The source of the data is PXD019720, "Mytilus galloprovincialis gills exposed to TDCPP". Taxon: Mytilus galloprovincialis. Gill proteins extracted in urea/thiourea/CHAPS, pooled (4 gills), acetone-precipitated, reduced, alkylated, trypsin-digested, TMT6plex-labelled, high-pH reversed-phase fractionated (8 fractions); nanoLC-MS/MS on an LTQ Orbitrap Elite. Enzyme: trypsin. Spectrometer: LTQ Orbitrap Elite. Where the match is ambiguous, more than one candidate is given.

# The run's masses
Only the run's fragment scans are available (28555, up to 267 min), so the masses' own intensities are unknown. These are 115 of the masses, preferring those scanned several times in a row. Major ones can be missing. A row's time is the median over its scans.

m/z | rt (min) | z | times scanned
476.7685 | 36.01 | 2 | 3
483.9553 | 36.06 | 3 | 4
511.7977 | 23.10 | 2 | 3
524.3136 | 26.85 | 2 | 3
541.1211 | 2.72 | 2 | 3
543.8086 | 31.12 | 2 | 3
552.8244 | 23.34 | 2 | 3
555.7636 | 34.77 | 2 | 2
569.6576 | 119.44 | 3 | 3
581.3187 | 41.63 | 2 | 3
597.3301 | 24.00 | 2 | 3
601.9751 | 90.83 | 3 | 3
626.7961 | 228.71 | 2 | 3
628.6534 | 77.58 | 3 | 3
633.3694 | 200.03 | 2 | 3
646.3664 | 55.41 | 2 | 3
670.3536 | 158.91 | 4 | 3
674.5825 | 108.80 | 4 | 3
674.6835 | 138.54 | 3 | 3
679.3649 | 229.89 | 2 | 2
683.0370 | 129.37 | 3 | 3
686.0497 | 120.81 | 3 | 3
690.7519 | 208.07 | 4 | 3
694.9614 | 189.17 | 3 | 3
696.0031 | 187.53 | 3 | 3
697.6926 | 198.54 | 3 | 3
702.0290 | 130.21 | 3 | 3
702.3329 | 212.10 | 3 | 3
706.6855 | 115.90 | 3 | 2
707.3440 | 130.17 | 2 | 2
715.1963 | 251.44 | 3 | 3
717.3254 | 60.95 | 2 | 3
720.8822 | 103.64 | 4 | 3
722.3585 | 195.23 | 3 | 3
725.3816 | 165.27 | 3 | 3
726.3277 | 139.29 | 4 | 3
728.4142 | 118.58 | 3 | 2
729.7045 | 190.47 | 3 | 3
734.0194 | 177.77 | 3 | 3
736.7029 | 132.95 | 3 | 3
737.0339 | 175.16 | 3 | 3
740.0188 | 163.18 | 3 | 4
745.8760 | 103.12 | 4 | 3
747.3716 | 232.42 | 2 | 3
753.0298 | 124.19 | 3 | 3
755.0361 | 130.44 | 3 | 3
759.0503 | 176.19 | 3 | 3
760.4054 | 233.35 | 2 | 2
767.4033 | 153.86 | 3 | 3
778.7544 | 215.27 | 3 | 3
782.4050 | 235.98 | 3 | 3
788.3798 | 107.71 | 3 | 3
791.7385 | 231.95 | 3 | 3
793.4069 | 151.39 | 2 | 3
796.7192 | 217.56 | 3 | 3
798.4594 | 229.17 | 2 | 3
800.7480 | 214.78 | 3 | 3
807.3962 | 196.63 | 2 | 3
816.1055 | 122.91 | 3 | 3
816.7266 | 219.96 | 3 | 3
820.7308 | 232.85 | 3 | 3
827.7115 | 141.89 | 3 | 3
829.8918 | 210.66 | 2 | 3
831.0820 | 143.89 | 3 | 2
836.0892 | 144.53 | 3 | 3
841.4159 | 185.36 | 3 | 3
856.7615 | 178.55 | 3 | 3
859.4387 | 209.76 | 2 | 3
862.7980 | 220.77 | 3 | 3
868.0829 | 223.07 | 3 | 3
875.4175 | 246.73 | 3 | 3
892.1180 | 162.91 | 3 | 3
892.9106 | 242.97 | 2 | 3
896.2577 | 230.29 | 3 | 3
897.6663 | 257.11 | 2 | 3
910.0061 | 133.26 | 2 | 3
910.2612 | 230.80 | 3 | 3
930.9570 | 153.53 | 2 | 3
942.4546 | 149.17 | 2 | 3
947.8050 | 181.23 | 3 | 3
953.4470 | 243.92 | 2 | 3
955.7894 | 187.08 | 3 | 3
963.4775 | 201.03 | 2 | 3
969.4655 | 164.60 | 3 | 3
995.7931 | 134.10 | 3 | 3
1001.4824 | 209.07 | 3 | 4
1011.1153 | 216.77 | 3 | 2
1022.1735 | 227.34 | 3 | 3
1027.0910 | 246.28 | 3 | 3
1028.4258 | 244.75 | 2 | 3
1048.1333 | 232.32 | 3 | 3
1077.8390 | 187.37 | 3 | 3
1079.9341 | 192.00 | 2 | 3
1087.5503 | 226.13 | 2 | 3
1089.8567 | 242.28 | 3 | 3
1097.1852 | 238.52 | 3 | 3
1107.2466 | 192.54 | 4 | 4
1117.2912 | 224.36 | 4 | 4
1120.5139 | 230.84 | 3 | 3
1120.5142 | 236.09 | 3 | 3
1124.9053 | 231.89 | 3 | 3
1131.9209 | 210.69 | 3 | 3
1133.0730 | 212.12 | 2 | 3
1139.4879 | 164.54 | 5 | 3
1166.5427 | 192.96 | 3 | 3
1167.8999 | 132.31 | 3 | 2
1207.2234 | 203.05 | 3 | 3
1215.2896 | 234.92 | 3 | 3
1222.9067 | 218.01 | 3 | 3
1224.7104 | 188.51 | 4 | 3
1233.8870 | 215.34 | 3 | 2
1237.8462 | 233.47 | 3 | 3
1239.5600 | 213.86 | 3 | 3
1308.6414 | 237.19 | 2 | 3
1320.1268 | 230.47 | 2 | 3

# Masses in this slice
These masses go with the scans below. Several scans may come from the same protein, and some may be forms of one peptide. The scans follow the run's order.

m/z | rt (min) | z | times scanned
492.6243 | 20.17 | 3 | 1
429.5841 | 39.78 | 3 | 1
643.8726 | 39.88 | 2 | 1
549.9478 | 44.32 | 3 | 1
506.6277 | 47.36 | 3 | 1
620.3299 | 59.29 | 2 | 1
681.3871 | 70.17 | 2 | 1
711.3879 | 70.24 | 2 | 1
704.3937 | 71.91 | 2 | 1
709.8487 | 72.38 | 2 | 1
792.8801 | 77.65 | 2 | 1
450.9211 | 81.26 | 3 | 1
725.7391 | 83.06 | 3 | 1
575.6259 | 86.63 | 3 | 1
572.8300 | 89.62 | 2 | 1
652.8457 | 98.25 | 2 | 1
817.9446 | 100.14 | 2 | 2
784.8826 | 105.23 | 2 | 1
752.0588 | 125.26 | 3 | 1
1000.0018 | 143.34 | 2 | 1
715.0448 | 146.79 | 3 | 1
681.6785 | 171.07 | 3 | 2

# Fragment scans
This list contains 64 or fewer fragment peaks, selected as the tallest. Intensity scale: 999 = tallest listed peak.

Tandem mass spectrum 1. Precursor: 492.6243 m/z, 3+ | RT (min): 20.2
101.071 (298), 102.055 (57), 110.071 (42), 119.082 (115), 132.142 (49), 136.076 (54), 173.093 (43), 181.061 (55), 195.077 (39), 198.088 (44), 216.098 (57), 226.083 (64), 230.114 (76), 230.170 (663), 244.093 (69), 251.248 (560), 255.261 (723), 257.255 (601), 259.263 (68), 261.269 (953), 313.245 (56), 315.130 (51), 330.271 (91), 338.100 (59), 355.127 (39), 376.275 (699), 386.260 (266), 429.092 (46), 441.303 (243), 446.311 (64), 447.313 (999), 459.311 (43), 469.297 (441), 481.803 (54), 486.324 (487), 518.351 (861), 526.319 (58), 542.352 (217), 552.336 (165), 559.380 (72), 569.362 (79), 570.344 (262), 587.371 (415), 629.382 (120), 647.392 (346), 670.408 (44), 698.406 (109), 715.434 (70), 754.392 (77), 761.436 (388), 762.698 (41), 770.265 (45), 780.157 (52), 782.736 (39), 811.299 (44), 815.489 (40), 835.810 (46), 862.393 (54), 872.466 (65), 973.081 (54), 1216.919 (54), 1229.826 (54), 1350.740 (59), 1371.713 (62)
Assignment: QK(tmt)TQNEAAK(tmt)
Conf.: 0.99
Could also be: none close
What each peak is:
mz,ion
101.07,a1
102.06,immonium E
216.10,int(NE-CO)
226.08,int(NE-H2O)
230.11,int(TQ)
230.17,intact tag
244.09,int(NE)
315.13,int(NEA)
376.28,y1
441.30,int(K(tmt)T-H2O)
447.31,y2
459.31,int(K(tmt)T)
469.30,b2-NH3
486.32,b2
518.35,y3
559.38,a3
569.36,b3-H2O
570.34,b3-NH3
587.37,b3
629.38,y4-H2O
647.39,y4
698.41,b4-NH3
715.43,b4
761.44,y5
872.47,y6-NH3

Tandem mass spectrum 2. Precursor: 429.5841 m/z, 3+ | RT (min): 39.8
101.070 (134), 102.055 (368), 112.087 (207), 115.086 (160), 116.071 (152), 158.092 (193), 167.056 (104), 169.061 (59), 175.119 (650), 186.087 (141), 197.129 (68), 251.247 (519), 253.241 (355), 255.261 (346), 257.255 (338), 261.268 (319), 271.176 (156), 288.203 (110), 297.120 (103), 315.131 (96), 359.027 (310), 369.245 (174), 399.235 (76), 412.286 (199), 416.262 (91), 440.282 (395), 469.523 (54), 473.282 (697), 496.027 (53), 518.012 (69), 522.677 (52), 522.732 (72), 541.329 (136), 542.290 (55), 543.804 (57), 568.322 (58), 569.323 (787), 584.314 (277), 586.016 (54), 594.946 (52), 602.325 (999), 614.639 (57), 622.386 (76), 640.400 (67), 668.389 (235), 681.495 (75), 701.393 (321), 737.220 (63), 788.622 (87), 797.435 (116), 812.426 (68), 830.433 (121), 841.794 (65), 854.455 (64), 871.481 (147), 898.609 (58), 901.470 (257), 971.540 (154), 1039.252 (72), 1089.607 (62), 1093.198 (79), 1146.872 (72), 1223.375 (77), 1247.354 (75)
Assignment: (tmt)-RAEVEGQLR
Conf.: 0.99
Could also be: none close
What each peak is:
mz,ion
101.07,immonium Q
102.06,immonium E
112.09,immonium R-NH3
158.09,y1-NH3
175.12,y1
186.09,int(GQ)
271.18,y2-NH3
288.20,y2
297.12,int(EGQ-H2O)
315.13,int(EGQ)
399.24,y3-NH3
416.26,y3
440.28,b2-NH3
473.28,y4
569.32,b3-NH3
584.31,y5-H2O
602.33,y5
668.39,b4-NH3
701.39,y6
797.44,b5-NH3
812.43,y7-H2O
830.43,y7
854.46,b6-NH3
871.48,b6
901.47,y8

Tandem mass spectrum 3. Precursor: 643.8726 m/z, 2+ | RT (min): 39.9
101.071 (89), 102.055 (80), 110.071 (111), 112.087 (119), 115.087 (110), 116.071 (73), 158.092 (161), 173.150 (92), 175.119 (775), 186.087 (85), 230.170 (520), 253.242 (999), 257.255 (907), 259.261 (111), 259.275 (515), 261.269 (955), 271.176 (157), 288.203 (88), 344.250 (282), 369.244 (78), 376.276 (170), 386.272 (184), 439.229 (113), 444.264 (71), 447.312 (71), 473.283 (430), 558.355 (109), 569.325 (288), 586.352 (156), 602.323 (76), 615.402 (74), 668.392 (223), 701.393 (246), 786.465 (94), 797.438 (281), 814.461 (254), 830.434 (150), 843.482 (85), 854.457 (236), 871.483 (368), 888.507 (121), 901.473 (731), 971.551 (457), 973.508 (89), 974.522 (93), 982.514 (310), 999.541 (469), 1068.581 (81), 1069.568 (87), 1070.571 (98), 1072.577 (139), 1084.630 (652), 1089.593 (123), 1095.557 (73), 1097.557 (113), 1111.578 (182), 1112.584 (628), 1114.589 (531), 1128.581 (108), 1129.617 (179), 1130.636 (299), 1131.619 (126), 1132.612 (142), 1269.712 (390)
Same neutral mass as scan 2, at another charge and at about the same time. Recurring here: scan 2's b6, y1, y2, y4, y5, y6, y7 and y8.
Assignment: (tmt)-RAEVEGQLR
Conf.: 0.99
Could also be: none close
What each peak is:
mz,ion
101.07,immonium Q
102.06,immonium E
112.09,immonium R-NH3
158.09,y1-NH3
175.12,y1
230.17,intact tag
271.18,y2-NH3
288.20,y2
386.27,b1
473.28,y4
558.36,a3
569.33,b3-NH3
586.35,b3
602.32,y5
668.39,b4-NH3
701.39,y6
786.47,a5
797.44,b5-NH3
814.46,b5
830.43,y7
843.48,a6
854.46,b6-NH3
871.48,b6
901.47,y8
971.55,a7
982.51,b7-NH3
999.54,b7

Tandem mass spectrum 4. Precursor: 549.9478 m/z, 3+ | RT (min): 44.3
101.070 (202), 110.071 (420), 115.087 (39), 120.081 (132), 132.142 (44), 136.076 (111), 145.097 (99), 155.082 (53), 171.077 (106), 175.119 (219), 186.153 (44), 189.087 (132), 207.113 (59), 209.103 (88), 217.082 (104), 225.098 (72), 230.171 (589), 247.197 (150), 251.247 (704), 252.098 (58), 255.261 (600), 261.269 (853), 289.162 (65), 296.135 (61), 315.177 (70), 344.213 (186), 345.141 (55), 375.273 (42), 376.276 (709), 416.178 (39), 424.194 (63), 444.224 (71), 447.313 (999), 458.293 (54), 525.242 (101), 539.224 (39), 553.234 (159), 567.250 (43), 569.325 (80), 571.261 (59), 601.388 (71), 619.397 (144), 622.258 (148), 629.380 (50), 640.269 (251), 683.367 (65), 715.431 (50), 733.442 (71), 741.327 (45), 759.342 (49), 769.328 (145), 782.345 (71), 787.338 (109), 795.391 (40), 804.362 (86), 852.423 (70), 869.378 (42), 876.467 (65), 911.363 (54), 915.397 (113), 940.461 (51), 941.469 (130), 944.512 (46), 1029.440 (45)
Assignment: TDQAHSFQNATAK(tmt)
Conf.: 0.99
Could also be: none close
What each peak is:
mz,ion
101.07,immonium Q
110.07,immonium H
120.08,immonium F
189.09,a2
217.08,b2
230.17,intact tag
296.14,int(AHS)
345.14,b3
376.28,y1
416.18,b4
424.19,int(QAHS)
447.31,y2
525.24,a5
553.23,b5
601.39,y4-H2O
619.40,y4
622.26,b6-H2O
640.27,b6
715.43,y5-H2O
733.44,y5
759.34,a7
769.33,b7-H2O
787.34,b7
915.40,b8
1029.44,b9

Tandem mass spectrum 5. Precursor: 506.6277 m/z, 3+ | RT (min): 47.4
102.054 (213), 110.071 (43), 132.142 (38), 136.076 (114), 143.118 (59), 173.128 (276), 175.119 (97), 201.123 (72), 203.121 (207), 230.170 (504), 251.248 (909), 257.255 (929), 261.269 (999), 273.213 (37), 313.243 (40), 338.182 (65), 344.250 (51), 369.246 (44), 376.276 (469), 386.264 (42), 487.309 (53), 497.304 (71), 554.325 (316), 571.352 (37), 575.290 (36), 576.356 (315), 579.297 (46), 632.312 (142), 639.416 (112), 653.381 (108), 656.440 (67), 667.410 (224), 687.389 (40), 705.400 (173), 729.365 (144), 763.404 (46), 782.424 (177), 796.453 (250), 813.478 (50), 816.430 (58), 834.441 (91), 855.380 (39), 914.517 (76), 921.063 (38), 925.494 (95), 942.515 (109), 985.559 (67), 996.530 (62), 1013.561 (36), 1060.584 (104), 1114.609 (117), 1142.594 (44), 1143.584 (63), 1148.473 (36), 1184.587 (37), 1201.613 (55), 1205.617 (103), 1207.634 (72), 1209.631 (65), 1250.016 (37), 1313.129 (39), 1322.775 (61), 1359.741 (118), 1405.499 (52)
Assignment: (tmt)-RQGLEEAEK(tmt)
Conf.: 0.99
Could also be: none close
What each peak is:
mz,ion
102.05,immonium E
230.17,intact tag
376.28,y1
487.31,y2-H2O
497.30,b2-NH3
554.33,b3-NH3
571.35,b3
576.36,y3
667.41,b4-NH3
687.39,y4-H2O
705.40,y4
796.45,b5-NH3
813.48,b5
816.43,y5-H2O
834.44,y5
925.49,b6-NH3
942.52,b6
985.56,a7
996.53,b7-NH3
1013.56,b7
1114.61,a8
1142.59,b8

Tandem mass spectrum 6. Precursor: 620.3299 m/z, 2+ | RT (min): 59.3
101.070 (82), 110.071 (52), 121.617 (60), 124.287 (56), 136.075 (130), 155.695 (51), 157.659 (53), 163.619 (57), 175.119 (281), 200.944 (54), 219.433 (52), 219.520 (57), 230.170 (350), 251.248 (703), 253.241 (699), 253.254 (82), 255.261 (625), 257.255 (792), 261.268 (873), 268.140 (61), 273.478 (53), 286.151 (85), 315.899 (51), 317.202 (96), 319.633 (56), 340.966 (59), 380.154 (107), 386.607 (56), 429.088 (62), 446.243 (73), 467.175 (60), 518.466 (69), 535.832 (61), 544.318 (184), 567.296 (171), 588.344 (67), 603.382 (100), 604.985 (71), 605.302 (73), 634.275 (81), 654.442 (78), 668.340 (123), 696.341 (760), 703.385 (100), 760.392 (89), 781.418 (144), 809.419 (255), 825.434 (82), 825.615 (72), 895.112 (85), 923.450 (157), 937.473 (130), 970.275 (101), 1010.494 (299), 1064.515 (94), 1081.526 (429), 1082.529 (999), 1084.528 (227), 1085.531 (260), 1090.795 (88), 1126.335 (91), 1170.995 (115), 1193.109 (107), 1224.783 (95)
Assignment: (tmt)-SYSELQQR
Conf.: 0.99
Could also be: none close
What each peak is:
mz,ion
101.07,immonium Q
136.08,immonium Y
175.12,y1
230.17,intact tag
286.15,y2-NH3
317.20,b1
544.32,y4
567.30,b3
668.34,a4
696.34,b4
760.39,y6
809.42,b5
923.45,y7
937.47,b6

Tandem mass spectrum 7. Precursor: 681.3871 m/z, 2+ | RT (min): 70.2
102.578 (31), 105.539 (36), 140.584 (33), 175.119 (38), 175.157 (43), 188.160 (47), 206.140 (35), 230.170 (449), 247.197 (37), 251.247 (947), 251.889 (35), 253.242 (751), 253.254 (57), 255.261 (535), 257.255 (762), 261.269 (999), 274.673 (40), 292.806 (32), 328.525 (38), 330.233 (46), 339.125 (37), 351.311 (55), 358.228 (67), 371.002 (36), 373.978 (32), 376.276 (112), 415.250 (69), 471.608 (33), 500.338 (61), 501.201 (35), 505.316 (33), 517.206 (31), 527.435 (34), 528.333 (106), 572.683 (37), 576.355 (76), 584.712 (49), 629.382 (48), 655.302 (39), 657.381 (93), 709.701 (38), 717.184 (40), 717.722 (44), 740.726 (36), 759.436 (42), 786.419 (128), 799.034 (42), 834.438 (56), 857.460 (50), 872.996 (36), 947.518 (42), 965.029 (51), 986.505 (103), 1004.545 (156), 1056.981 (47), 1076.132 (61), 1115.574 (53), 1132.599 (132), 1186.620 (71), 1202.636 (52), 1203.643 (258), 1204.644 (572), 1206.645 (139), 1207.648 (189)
Relative to scan 5, this peptide measures about 156.10 Da lighter. Recurring here: scan 5's y1, y3 and y5. Shifted by that mass: scan 5's b3 to 415.25 (b2 here), b5 to 657.38 (b4 here), b6 to 786.42 (b5 here), b7 to 857.46 (b6 here), b8 to 986.51 (b7 here).
Assignment: (tmt)-QGLEEAEK(tmt)
Conf.: 0.90
Could also be: none close
What each peak is:
mz,ion
230.17,intact tag
330.23,a1
358.23,b1
376.28,y1
415.25,b2
500.34,a3
505.32,y2
528.33,b3
576.36,y3
629.38,a4
657.38,b4
786.42,b5
834.44,y5
857.46,b6
947.52,y6
986.51,b7
1004.55,y7

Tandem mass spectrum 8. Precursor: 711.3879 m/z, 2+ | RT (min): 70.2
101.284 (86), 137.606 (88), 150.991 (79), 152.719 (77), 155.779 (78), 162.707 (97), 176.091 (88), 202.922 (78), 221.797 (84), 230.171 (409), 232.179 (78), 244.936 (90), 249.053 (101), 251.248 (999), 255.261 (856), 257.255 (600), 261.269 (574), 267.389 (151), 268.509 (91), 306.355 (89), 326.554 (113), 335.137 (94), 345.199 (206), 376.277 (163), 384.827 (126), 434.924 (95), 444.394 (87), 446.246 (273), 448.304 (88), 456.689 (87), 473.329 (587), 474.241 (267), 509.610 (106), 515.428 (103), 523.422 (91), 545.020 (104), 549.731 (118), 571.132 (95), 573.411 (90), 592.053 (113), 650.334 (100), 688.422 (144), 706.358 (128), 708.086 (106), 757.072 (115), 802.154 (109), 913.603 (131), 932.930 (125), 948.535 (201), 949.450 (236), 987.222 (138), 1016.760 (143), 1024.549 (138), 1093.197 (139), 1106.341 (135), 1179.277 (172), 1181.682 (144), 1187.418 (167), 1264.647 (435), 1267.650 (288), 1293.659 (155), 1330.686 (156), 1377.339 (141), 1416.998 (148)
Assignment: (tmt)-DEPYTNPK(tmt)
Conf.: 0.95
Could also be: none close
What each peak is:
mz,ion
230.17,intact tag
345.20,b1
376.28,y1
446.25,a2
473.33,y2
474.24,b2
688.42,y4
948.54,y6
949.45,b6

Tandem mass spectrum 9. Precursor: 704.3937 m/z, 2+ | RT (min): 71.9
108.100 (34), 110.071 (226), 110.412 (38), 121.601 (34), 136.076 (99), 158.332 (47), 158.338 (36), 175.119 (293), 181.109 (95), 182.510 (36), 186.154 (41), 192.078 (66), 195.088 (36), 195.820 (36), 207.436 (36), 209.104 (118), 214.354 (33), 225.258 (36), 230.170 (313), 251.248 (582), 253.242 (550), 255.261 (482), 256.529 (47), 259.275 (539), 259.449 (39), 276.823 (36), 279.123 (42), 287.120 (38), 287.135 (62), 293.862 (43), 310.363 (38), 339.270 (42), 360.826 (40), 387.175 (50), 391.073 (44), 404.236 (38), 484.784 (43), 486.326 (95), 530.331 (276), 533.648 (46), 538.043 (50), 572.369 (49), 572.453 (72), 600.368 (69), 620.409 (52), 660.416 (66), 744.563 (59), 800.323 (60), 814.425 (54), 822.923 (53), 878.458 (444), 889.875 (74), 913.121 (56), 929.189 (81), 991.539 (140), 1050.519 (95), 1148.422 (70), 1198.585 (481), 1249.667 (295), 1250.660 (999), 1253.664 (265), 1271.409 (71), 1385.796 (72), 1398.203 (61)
Assignment: K(tmt)QNYDLLER
Conf.: 0.70
Could also be: none close
What each peak is:
mz,ion
136.08,immonium Y
175.12,y1
230.17,intact tag
287.14,y2-NH3
486.33,b2
530.33,y4
572.37,a3
600.37,b3
878.46,b5
991.54,b6
1050.52,y8

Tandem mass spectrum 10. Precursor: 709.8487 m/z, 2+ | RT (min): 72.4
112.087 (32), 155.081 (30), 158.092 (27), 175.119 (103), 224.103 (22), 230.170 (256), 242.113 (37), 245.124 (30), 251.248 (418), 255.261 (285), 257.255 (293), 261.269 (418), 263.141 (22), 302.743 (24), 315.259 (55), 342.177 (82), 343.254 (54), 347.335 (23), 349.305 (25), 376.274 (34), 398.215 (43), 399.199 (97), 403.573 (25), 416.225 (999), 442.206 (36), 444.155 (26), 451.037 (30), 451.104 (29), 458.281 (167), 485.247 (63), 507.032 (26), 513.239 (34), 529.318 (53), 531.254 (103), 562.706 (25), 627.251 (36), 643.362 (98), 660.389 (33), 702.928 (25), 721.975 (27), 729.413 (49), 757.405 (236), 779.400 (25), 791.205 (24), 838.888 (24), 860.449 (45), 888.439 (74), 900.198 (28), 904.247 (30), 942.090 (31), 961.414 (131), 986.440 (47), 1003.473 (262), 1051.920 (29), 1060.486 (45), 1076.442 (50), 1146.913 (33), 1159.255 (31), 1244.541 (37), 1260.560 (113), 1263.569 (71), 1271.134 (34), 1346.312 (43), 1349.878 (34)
Assignment: (tmt)-LDANNMN(deam)GPSR
Conf.: 0.99
Could also be: none close
What each peak is:
mz,ion
112.09,immonium R-NH3
155.08,int(GP)
158.09,y1-NH3
175.12,y1
224.10,int(GPS-H2O)
230.17,intact tag
242.11,int(GPS)
245.12,y2-NH3
315.26,a1
342.18,y3-NH3
343.25,b1
398.22,y4-H2O
399.20,y4-NH3
416.23,y4
458.28,b2
513.24,y5-H2O
529.32,b3
531.25,y5
643.36,b4
729.41,a5
757.41,b5
860.45,a6
888.44,b6
961.41,y9
986.44,b7-NH3
1003.47,b7
1060.49,b8
1076.44,y10

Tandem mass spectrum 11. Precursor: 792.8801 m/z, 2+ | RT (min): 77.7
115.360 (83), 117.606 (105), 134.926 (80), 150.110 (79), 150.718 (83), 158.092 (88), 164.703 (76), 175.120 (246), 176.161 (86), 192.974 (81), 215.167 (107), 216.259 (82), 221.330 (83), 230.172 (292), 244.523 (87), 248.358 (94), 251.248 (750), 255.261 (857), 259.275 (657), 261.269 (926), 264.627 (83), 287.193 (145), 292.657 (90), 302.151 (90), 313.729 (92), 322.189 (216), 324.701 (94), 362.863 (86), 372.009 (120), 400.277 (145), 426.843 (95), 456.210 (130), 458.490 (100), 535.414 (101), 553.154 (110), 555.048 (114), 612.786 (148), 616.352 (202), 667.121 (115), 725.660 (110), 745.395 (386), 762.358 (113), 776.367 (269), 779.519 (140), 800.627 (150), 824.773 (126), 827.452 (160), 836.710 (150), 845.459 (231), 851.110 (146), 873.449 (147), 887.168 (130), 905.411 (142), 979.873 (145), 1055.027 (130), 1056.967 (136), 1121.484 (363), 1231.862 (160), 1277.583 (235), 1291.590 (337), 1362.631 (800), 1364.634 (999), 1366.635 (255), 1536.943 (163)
Assignment: (tmt)-GISEEQM(ox)NEFR
Conf.: 0.90
Could also be: none close
What each peak is:
mz,ion
158.09,y1-NH3
175.12,y1
230.17,intact tag
287.19,b1
322.19,y2
400.28,b2
616.35,b4
745.40,b5
776.37,y6-CH4SO
845.46,a6
873.45,b6
905.41,y7-CH4SO
1121.48,y9-CH4SO

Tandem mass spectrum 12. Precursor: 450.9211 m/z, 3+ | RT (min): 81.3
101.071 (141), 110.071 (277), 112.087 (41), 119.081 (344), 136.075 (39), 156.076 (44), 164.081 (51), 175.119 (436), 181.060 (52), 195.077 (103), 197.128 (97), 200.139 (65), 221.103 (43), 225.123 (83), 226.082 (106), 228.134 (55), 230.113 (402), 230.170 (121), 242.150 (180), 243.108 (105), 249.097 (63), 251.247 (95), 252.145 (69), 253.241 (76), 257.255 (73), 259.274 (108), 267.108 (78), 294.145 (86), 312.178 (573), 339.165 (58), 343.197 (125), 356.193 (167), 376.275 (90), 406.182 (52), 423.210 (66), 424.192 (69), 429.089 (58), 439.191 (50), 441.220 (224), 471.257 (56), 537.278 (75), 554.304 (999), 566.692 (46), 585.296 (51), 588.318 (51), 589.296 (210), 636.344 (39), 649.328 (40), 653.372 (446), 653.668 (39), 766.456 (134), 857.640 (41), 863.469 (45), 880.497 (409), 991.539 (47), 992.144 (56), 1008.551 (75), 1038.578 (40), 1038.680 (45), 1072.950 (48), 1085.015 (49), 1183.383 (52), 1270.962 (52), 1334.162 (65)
Assignment: TQLQNLVLEHR
Conf.: 0.99
Could also be: none close
What each peak is:
mz,ion
101.07,immonium Q
110.07,immonium H
112.09,immonium R-NH3
175.12,y1
200.14,int(NL-CO)
228.13,int(NL)
230.11,b2
242.15,int(QL)
243.11,int(QN)
249.10,int(EH-H2O)
267.11,int(EH)
312.18,y2
343.20,b3
356.19,int(LQN)
423.21,y3-H2O
424.19,y3-NH3
441.22,y3
471.26,b4
537.28,y4-NH3
554.30,y4
585.30,b5
636.34,y5-NH3
653.37,y5
766.46,y6
863.47,y7-NH3
880.50,y7
991.54,y8-NH3
1008.55,y8

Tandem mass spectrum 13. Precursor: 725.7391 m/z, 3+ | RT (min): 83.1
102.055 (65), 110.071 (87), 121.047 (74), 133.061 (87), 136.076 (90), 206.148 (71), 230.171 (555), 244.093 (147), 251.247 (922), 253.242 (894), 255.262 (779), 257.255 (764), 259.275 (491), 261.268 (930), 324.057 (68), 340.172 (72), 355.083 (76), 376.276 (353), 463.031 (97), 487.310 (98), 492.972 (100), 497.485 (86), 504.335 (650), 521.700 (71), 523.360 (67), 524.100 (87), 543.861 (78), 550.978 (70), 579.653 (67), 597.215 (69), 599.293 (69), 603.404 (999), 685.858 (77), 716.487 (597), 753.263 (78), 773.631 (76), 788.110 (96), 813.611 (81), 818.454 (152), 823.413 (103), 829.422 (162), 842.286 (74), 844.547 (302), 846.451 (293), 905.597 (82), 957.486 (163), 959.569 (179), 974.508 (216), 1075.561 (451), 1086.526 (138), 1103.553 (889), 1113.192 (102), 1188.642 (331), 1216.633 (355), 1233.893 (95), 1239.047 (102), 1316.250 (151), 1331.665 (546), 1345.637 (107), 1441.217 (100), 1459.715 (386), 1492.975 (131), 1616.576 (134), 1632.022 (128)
Assignment: (tmt)-RTETEQELN(deam)QIVQK(tmt)
Conf.: 0.99
Could also be: none close
What each peak is:
mz,ion
102.06,immonium E
230.17,intact tag
376.28,y1
504.34,y2
603.40,y3
716.49,y4
818.45,a5
829.42,b5-NH3
844.55,y5
846.45,b5
957.49,b6-NH3
959.57,y6
974.51,b6
1075.56,a7
1086.53,b7-NH3
1103.55,b7
1188.64,a8
1216.63,b8
1331.67,b9
1459.72,b10

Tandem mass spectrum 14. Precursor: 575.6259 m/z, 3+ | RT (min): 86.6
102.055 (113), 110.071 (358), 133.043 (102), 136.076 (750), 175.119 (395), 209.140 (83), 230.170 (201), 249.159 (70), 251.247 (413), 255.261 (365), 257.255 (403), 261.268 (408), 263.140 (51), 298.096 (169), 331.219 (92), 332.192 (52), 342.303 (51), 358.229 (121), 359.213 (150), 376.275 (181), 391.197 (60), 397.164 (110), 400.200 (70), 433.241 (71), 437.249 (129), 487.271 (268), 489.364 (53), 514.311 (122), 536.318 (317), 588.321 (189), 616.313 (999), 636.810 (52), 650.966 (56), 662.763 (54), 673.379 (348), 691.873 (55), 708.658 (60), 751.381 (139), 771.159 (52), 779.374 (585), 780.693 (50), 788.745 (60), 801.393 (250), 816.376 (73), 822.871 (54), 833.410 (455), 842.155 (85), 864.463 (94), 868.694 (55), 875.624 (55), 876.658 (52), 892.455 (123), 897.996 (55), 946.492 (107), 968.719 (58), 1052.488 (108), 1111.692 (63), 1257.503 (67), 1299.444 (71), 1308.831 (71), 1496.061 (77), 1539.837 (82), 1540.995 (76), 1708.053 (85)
Assignment: (tmt)-EQEYIC(cam)HVYVR
Conf.: 0.99
Could also be: none close
What each peak is:
mz,ion
102.06,immonium E
110.07,immonium H
133.04,immonium C(cam)
136.08,immonium Y
175.12,y1
230.17,intact tag
263.14,int(VY)
298.10,int(C(cam)H)
331.22,a1
359.21,b1
397.16,int(C(cam)HV)
400.20,int(HVY)
437.25,y3
487.27,b2
536.32,y4
588.32,a3
616.31,b3
673.38,y5
751.38,a4
779.37,b4
816.38,y6-NH3
833.41,y6
864.46,a5
892.46,b5
946.49,y7
1052.49,b6

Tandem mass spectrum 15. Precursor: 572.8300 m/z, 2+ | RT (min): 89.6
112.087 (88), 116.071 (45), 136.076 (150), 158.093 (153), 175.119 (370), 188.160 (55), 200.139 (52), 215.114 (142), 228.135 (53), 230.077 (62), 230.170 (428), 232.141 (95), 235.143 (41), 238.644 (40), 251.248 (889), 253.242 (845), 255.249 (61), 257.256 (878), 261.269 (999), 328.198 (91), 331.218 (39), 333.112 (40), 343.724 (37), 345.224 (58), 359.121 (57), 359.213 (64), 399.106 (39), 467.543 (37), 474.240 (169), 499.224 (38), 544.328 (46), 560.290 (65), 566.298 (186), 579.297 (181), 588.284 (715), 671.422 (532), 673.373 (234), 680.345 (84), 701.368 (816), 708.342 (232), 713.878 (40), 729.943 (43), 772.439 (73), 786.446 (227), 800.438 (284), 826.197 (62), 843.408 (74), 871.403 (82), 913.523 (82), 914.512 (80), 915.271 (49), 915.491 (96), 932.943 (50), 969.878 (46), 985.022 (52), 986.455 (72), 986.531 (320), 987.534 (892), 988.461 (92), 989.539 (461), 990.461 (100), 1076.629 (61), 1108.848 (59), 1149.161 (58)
Assignment: (tmt)-EDNLVLGR
Conf.: 0.99
Could also be: none close
What each peak is:
mz,ion
112.09,immonium R-NH3
158.09,y1-NH3
175.12,y1
215.11,y2-NH3
230.17,intact tag
232.14,y2
328.20,y3-NH3
331.22,a1
345.22,y3
359.21,b1
474.24,b2
560.29,a3
588.28,b3
671.42,y6
673.37,a4
701.37,b4
772.44,a5
786.45,y7
800.44,b5
913.52,b6

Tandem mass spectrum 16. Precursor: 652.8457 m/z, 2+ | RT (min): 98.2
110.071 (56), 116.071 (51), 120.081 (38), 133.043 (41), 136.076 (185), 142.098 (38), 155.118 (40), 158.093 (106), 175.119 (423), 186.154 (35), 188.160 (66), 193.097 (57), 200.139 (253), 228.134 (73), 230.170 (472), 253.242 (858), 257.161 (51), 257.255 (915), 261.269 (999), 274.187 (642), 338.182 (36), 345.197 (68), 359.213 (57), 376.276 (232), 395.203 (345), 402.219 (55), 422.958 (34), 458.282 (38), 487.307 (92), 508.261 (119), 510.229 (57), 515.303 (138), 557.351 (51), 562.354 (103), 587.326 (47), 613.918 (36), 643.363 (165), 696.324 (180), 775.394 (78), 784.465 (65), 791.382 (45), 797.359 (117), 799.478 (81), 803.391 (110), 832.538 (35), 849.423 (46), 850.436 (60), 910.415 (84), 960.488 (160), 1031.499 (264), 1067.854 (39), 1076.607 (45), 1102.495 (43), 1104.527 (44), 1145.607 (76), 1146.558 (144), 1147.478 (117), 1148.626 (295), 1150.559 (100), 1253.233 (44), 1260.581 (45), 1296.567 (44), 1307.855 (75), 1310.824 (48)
Assignment: (tmt)-DGLQC(cam)IDVR
Conf.: 0.95
Could also be: none close
What each peak is:
mz,ion
133.04,immonium C(cam)
158.09,y1-NH3
175.12,y1
230.17,intact tag
257.16,y2-NH3
274.19,y2
345.20,b1
402.22,b2
487.31,a3
515.30,b3
643.36,b4
775.39,a5
803.39,b5
960.49,y8
1031.50,b7

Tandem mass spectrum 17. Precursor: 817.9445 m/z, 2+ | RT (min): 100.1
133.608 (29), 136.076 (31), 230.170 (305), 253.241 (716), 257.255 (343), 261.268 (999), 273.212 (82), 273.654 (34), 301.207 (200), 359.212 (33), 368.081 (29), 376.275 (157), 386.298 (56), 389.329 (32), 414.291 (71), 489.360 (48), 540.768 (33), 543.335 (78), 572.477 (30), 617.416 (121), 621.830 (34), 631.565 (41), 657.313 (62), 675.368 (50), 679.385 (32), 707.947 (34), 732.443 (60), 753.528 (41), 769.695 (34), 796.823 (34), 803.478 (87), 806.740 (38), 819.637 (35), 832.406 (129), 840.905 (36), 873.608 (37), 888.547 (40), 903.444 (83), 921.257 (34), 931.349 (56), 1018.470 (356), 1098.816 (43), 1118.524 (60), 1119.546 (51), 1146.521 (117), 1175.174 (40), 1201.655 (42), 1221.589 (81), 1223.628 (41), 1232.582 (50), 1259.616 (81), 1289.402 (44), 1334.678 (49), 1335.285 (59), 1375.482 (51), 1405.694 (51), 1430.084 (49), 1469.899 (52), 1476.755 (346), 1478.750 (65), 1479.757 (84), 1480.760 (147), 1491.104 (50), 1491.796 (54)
Assignment: (tmt)-AIEC(cam)EADQIK(tmt)
Conf.: 0.99
Could also be: none close
What each peak is:
mz,ion
230.17,intact tag
273.21,a1
301.21,b1
376.28,y1
386.30,a2
414.29,b2
489.36,y2
543.34,b3
617.42,y3
732.44,y4
803.48,y5
832.41,b5
903.44,b6
1018.47,b7
1146.52,b8
1221.59,y8
1259.62,b9
1334.68,y9

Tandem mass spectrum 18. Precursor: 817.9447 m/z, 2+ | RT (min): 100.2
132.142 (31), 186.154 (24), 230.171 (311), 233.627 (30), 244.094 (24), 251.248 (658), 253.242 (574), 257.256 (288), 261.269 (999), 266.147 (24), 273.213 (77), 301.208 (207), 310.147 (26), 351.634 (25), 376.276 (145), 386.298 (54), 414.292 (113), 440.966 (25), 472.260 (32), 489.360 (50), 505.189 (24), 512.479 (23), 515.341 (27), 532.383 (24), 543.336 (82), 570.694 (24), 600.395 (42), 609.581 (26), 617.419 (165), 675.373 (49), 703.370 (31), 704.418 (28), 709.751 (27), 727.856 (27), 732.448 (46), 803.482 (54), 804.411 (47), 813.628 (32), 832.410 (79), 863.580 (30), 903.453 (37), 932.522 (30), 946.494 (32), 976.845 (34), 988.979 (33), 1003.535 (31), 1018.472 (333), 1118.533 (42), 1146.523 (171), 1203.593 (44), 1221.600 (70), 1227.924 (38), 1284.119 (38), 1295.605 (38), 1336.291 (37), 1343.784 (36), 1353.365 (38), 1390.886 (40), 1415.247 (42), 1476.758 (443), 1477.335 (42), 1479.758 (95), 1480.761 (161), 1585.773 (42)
Same precursor as scan 17 and at about the same time. Shared peaks include that scan's b7, b8, y1, y2, y3, y4, y5 and y8.
Assignment: (tmt)-AIEC(cam)EADQIK(tmt)
Conf.: 0.99
Could also be: none close
What each peak is:
mz,ion
230.17,intact tag
273.21,a1
301.21,b1
376.28,y1
386.30,a2
414.29,b2
489.36,y2
515.34,a3
543.34,b3
600.40,y3-NH3
617.42,y3
675.37,a4
703.37,b4
732.45,y4
803.48,y5
804.41,a5
832.41,b5
903.45,b6
932.52,y6
1018.47,b7
1118.53,a8
1146.52,b8
1203.59,y8-H2O
1221.60,y8

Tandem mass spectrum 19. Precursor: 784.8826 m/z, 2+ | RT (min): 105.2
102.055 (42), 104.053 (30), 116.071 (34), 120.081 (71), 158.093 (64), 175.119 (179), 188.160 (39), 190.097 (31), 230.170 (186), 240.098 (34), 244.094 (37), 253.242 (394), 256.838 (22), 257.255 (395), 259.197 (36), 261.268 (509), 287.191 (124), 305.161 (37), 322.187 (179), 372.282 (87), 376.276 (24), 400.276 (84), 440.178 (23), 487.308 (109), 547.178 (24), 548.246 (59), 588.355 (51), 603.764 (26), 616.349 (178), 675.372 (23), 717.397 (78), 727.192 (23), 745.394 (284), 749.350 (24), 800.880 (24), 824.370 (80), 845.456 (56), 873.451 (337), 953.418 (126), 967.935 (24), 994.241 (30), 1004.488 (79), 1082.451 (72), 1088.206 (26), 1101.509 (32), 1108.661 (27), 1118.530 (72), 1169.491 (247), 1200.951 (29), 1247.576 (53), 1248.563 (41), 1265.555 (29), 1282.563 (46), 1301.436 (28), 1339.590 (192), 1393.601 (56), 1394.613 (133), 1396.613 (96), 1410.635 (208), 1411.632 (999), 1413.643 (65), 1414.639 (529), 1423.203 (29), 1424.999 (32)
Relative to scan 11, this peptide measures about 15.99 Da lighter. Recurring here: scan 11's b1, b2, b4, b5, b6, y1 and y2.
Assignment: (tmt)-GISEEQMNEFR
Conf.: 0.99
Could also be: none close
What each peak is:
mz,ion
102.06,immonium E
104.05,immonium M
120.08,immonium F
158.09,y1-NH3
175.12,y1
230.17,intact tag
259.20,a1
287.19,b1
305.16,y2-NH3
322.19,y2
372.28,a2
400.28,b2
487.31,b3
548.25,y4-NH3
588.36,a4
616.35,b4
717.40,a5
745.39,b5
824.37,y6
845.46,a6
873.45,b6
953.42,y7
1004.49,b7
1082.45,y8
1101.51,b8-NH3
1118.53,b8
1169.49,y9
1247.58,b9
1265.56,y10-NH3
1282.56,y10

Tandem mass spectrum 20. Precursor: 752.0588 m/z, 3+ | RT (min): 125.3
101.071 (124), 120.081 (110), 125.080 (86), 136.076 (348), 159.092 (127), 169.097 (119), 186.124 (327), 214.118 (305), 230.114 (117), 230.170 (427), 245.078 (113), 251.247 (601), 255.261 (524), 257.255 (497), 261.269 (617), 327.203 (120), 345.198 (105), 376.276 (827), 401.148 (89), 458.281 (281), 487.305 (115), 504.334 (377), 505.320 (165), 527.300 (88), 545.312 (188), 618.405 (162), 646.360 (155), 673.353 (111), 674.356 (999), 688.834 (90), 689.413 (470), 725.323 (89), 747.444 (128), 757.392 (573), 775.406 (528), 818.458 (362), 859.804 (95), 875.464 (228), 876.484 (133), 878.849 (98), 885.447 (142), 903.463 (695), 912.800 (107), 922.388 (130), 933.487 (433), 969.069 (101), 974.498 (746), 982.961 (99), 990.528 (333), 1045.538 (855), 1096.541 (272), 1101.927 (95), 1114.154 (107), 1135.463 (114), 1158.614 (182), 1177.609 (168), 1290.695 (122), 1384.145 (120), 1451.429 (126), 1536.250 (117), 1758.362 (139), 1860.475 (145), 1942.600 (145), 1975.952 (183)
Assignment: (tmt)-DLSETQAALYDEGQQK(tmt)
Conf.: 0.99
Could also be: none close
What each peak is:
mz,ion
101.07,immonium Q
136.08,immonium Y
230.11,int(TQ)
230.17,intact tag
245.08,int(DE)
345.20,b1
376.28,y1
458.28,b2
487.31,y2-NH3
504.33,y2
527.30,b3-H2O
545.31,b3
646.36,a4
674.36,b4
689.41,y4
757.39,b5-H2O
775.41,b5
818.46,y5
875.46,a6
885.45,b6-H2O
903.46,b6
933.49,y6
974.50,b7
1045.54,b8
1096.54,y7
1158.61,b9

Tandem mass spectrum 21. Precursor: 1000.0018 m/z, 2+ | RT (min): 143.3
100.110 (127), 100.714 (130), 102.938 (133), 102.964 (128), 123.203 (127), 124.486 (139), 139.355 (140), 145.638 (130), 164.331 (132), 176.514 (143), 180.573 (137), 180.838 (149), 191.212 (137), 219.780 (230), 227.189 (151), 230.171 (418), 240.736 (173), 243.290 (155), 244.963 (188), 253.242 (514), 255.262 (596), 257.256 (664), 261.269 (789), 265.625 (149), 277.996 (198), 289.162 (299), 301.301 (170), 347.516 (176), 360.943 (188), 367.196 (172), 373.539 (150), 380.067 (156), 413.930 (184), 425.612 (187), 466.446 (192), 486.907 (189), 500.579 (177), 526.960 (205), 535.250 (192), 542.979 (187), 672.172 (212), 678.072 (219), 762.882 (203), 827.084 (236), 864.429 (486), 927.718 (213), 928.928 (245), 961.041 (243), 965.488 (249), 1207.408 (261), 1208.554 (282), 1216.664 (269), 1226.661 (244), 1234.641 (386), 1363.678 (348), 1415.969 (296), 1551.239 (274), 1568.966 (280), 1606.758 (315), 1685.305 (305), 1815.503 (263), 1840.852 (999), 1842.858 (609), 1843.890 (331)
Assignment: (tmt)-YNEEVQESLIFENR
Conf.: 0.90
Could also be: none close
What each peak is:
mz,ion
230.17,intact tag
289.16,y2
864.43,b5
1208.55,b8
1234.64,y10
1363.68,y11
1606.76,y13

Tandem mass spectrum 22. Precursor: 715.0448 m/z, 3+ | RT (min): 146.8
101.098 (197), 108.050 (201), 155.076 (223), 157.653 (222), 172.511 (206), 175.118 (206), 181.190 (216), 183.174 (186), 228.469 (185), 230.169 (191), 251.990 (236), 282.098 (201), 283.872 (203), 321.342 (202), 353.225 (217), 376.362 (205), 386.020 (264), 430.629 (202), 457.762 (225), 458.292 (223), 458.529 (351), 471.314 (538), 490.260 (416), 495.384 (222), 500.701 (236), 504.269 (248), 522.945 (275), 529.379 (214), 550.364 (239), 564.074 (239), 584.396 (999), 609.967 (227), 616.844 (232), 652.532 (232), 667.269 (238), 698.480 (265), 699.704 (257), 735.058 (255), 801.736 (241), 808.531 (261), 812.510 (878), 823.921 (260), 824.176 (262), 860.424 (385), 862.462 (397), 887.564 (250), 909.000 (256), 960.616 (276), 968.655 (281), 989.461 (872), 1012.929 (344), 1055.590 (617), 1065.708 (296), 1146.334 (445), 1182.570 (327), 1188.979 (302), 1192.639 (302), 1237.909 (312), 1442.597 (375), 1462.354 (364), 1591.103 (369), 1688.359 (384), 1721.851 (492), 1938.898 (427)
Assignment: (tmt)-LQILDNEVEQNQSLDR
Conf.: 0.98
Could also be: none close
What each peak is:
mz,ion
175.12,y1
230.17,intact tag
471.31,b2
490.26,y4
584.40,b3
812.51,b5
860.42,y7
989.46,y8
1055.59,b7

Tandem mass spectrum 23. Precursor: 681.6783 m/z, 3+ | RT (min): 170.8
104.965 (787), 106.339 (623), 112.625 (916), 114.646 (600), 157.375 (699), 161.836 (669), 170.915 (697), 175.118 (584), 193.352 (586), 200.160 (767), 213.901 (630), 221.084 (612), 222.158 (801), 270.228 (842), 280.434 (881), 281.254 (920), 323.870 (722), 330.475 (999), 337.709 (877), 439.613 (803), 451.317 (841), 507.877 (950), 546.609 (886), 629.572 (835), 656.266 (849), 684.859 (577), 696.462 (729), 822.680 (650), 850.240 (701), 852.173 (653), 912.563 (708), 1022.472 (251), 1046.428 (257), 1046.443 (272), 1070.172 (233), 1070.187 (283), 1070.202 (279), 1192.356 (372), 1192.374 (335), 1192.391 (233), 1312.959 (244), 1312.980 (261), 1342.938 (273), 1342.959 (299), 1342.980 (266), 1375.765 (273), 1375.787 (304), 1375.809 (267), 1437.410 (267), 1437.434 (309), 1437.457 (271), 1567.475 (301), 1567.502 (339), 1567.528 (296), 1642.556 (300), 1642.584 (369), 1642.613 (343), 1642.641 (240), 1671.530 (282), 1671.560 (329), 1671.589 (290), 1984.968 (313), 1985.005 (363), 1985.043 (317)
Assignment: no peptide assigned

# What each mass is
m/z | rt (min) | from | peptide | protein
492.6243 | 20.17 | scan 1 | QK(tmt)TQNEAAK(tmt) | VWFA domain-containing protein (A0A8B6CB10)
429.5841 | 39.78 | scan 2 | (tmt)-RAEVEGQLR | Rootletin (A0A8B6DRF6)
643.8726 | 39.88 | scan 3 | (tmt)-RAEVEGQLR | Rootletin (A0A8B6DRF6)
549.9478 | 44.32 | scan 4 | TDQAHSFQNATAK(tmt) | Polypyrimidine tract-binding protein 1 (A0A8B6BKT4)
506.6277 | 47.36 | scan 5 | (tmt)-RQGLEEAEK(tmt) | Actinin alpha (A0A8B6H3U1)
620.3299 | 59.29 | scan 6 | (tmt)-SYSELQQR | non-specific serine/threonine protein kinase (A0A8B6GUF9)
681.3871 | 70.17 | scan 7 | (tmt)-QGLEEAEK(tmt) | Actinin alpha (A0A8B6H3U1)
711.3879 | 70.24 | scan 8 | (tmt)-DEPYTNPK(tmt) | Purple acid phosphatase (A0A8B6CEP5)
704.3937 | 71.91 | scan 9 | K(tmt)QNYDLLER (uncertain) | Rootletin (A0A8B6DRF6), if the peptide is right
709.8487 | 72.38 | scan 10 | (tmt)-LDANNMN(deam)GPSR | Polypyrimidine tract-binding protein 1 (A0A8B6BKT4)
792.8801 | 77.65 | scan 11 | (tmt)-GISEEQM(ox)NEFR | Actinin alpha (A0A8B6H3U1)
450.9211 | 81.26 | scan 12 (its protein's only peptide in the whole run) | TQLQNLVLEHR | Dynein regulatory complex protein 10 (A0A8B6FYM7) (rests on one peptide)
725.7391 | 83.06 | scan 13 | (tmt)-RTETEQELN(deam)QIVQK(tmt) | Rootletin (A0A8B6DRF6)
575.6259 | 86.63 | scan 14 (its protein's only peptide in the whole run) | (tmt)-EQEYIC(cam)HVYVR | Synaptobrevin homolog YKT6 (A0A8B6HCS6) (rests on one peptide)
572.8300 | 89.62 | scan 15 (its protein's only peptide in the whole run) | (tmt)-EDNLVLGR | Anaphase-promoting complex subunit 4-like WD40 domain-containing protein (A0A8B6BXY5) (rests on one peptide)
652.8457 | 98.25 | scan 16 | (tmt)-DGLQC(cam)IDVR | Uncharacterized protein (A0A8B6DS20)
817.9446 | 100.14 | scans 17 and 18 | (tmt)-AIEC(cam)EADQIK(tmt) | Uncharacterized protein (A0A8B6DS20)
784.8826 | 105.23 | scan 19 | (tmt)-GISEEQMNEFR | Actinin alpha (A0A8B6H3U1)
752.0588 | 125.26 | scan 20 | (tmt)-DLSETQAALYDEGQQK(tmt) | non-specific serine/threonine protein kinase (A0A8B6GUF9)
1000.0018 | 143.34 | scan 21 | (tmt)-YNEEVQESLIFENR | Actinin alpha (A0A8B6H3U1)
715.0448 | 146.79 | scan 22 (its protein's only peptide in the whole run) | (tmt)-LQILDNEVEQNQSLDR | Uncharacterized protein (A0A8B6CZU7) (rests on one peptide)
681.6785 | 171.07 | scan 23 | no label | -

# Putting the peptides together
- Scans 2, 3 and 13: 2 peptides of Rootletin (MGAL_10B000947, A0A8B6DRF6). These scans cover residues 134-142 and 151-164 of its 210 residues. Scan 9 may belong here too.
- Scans 4 and 10: 2 peptides of Polypyrimidine tract-binding protein 1 (MGAL_10B090586, A0A8B6BKT4). These scans cover residues 70-80 and 159-171 of its 607 residues.
- Scans 5, 7, 11, 19 and 21: 4 peptides of Actinin alpha (MGAL_10B074205, A0A8B6H3U1). These scans cover residues 304-312, 500-513 and 551-561 of its 701 residues.
- Scans 6 and 20: 2 peptides of non-specific serine/threonine protein kinase (MGAL_10B030722, A0A8B6GUF9). These scans cover residues 562-569 and 1068-1083 of its 1372 residues.
- Scans 16, 17 and 18: 2 peptides of Uncharacterized protein (MGAL_10B002218, A0A8B6DS20). These scans cover residues 75-83 and 233-242 of its 287 residues.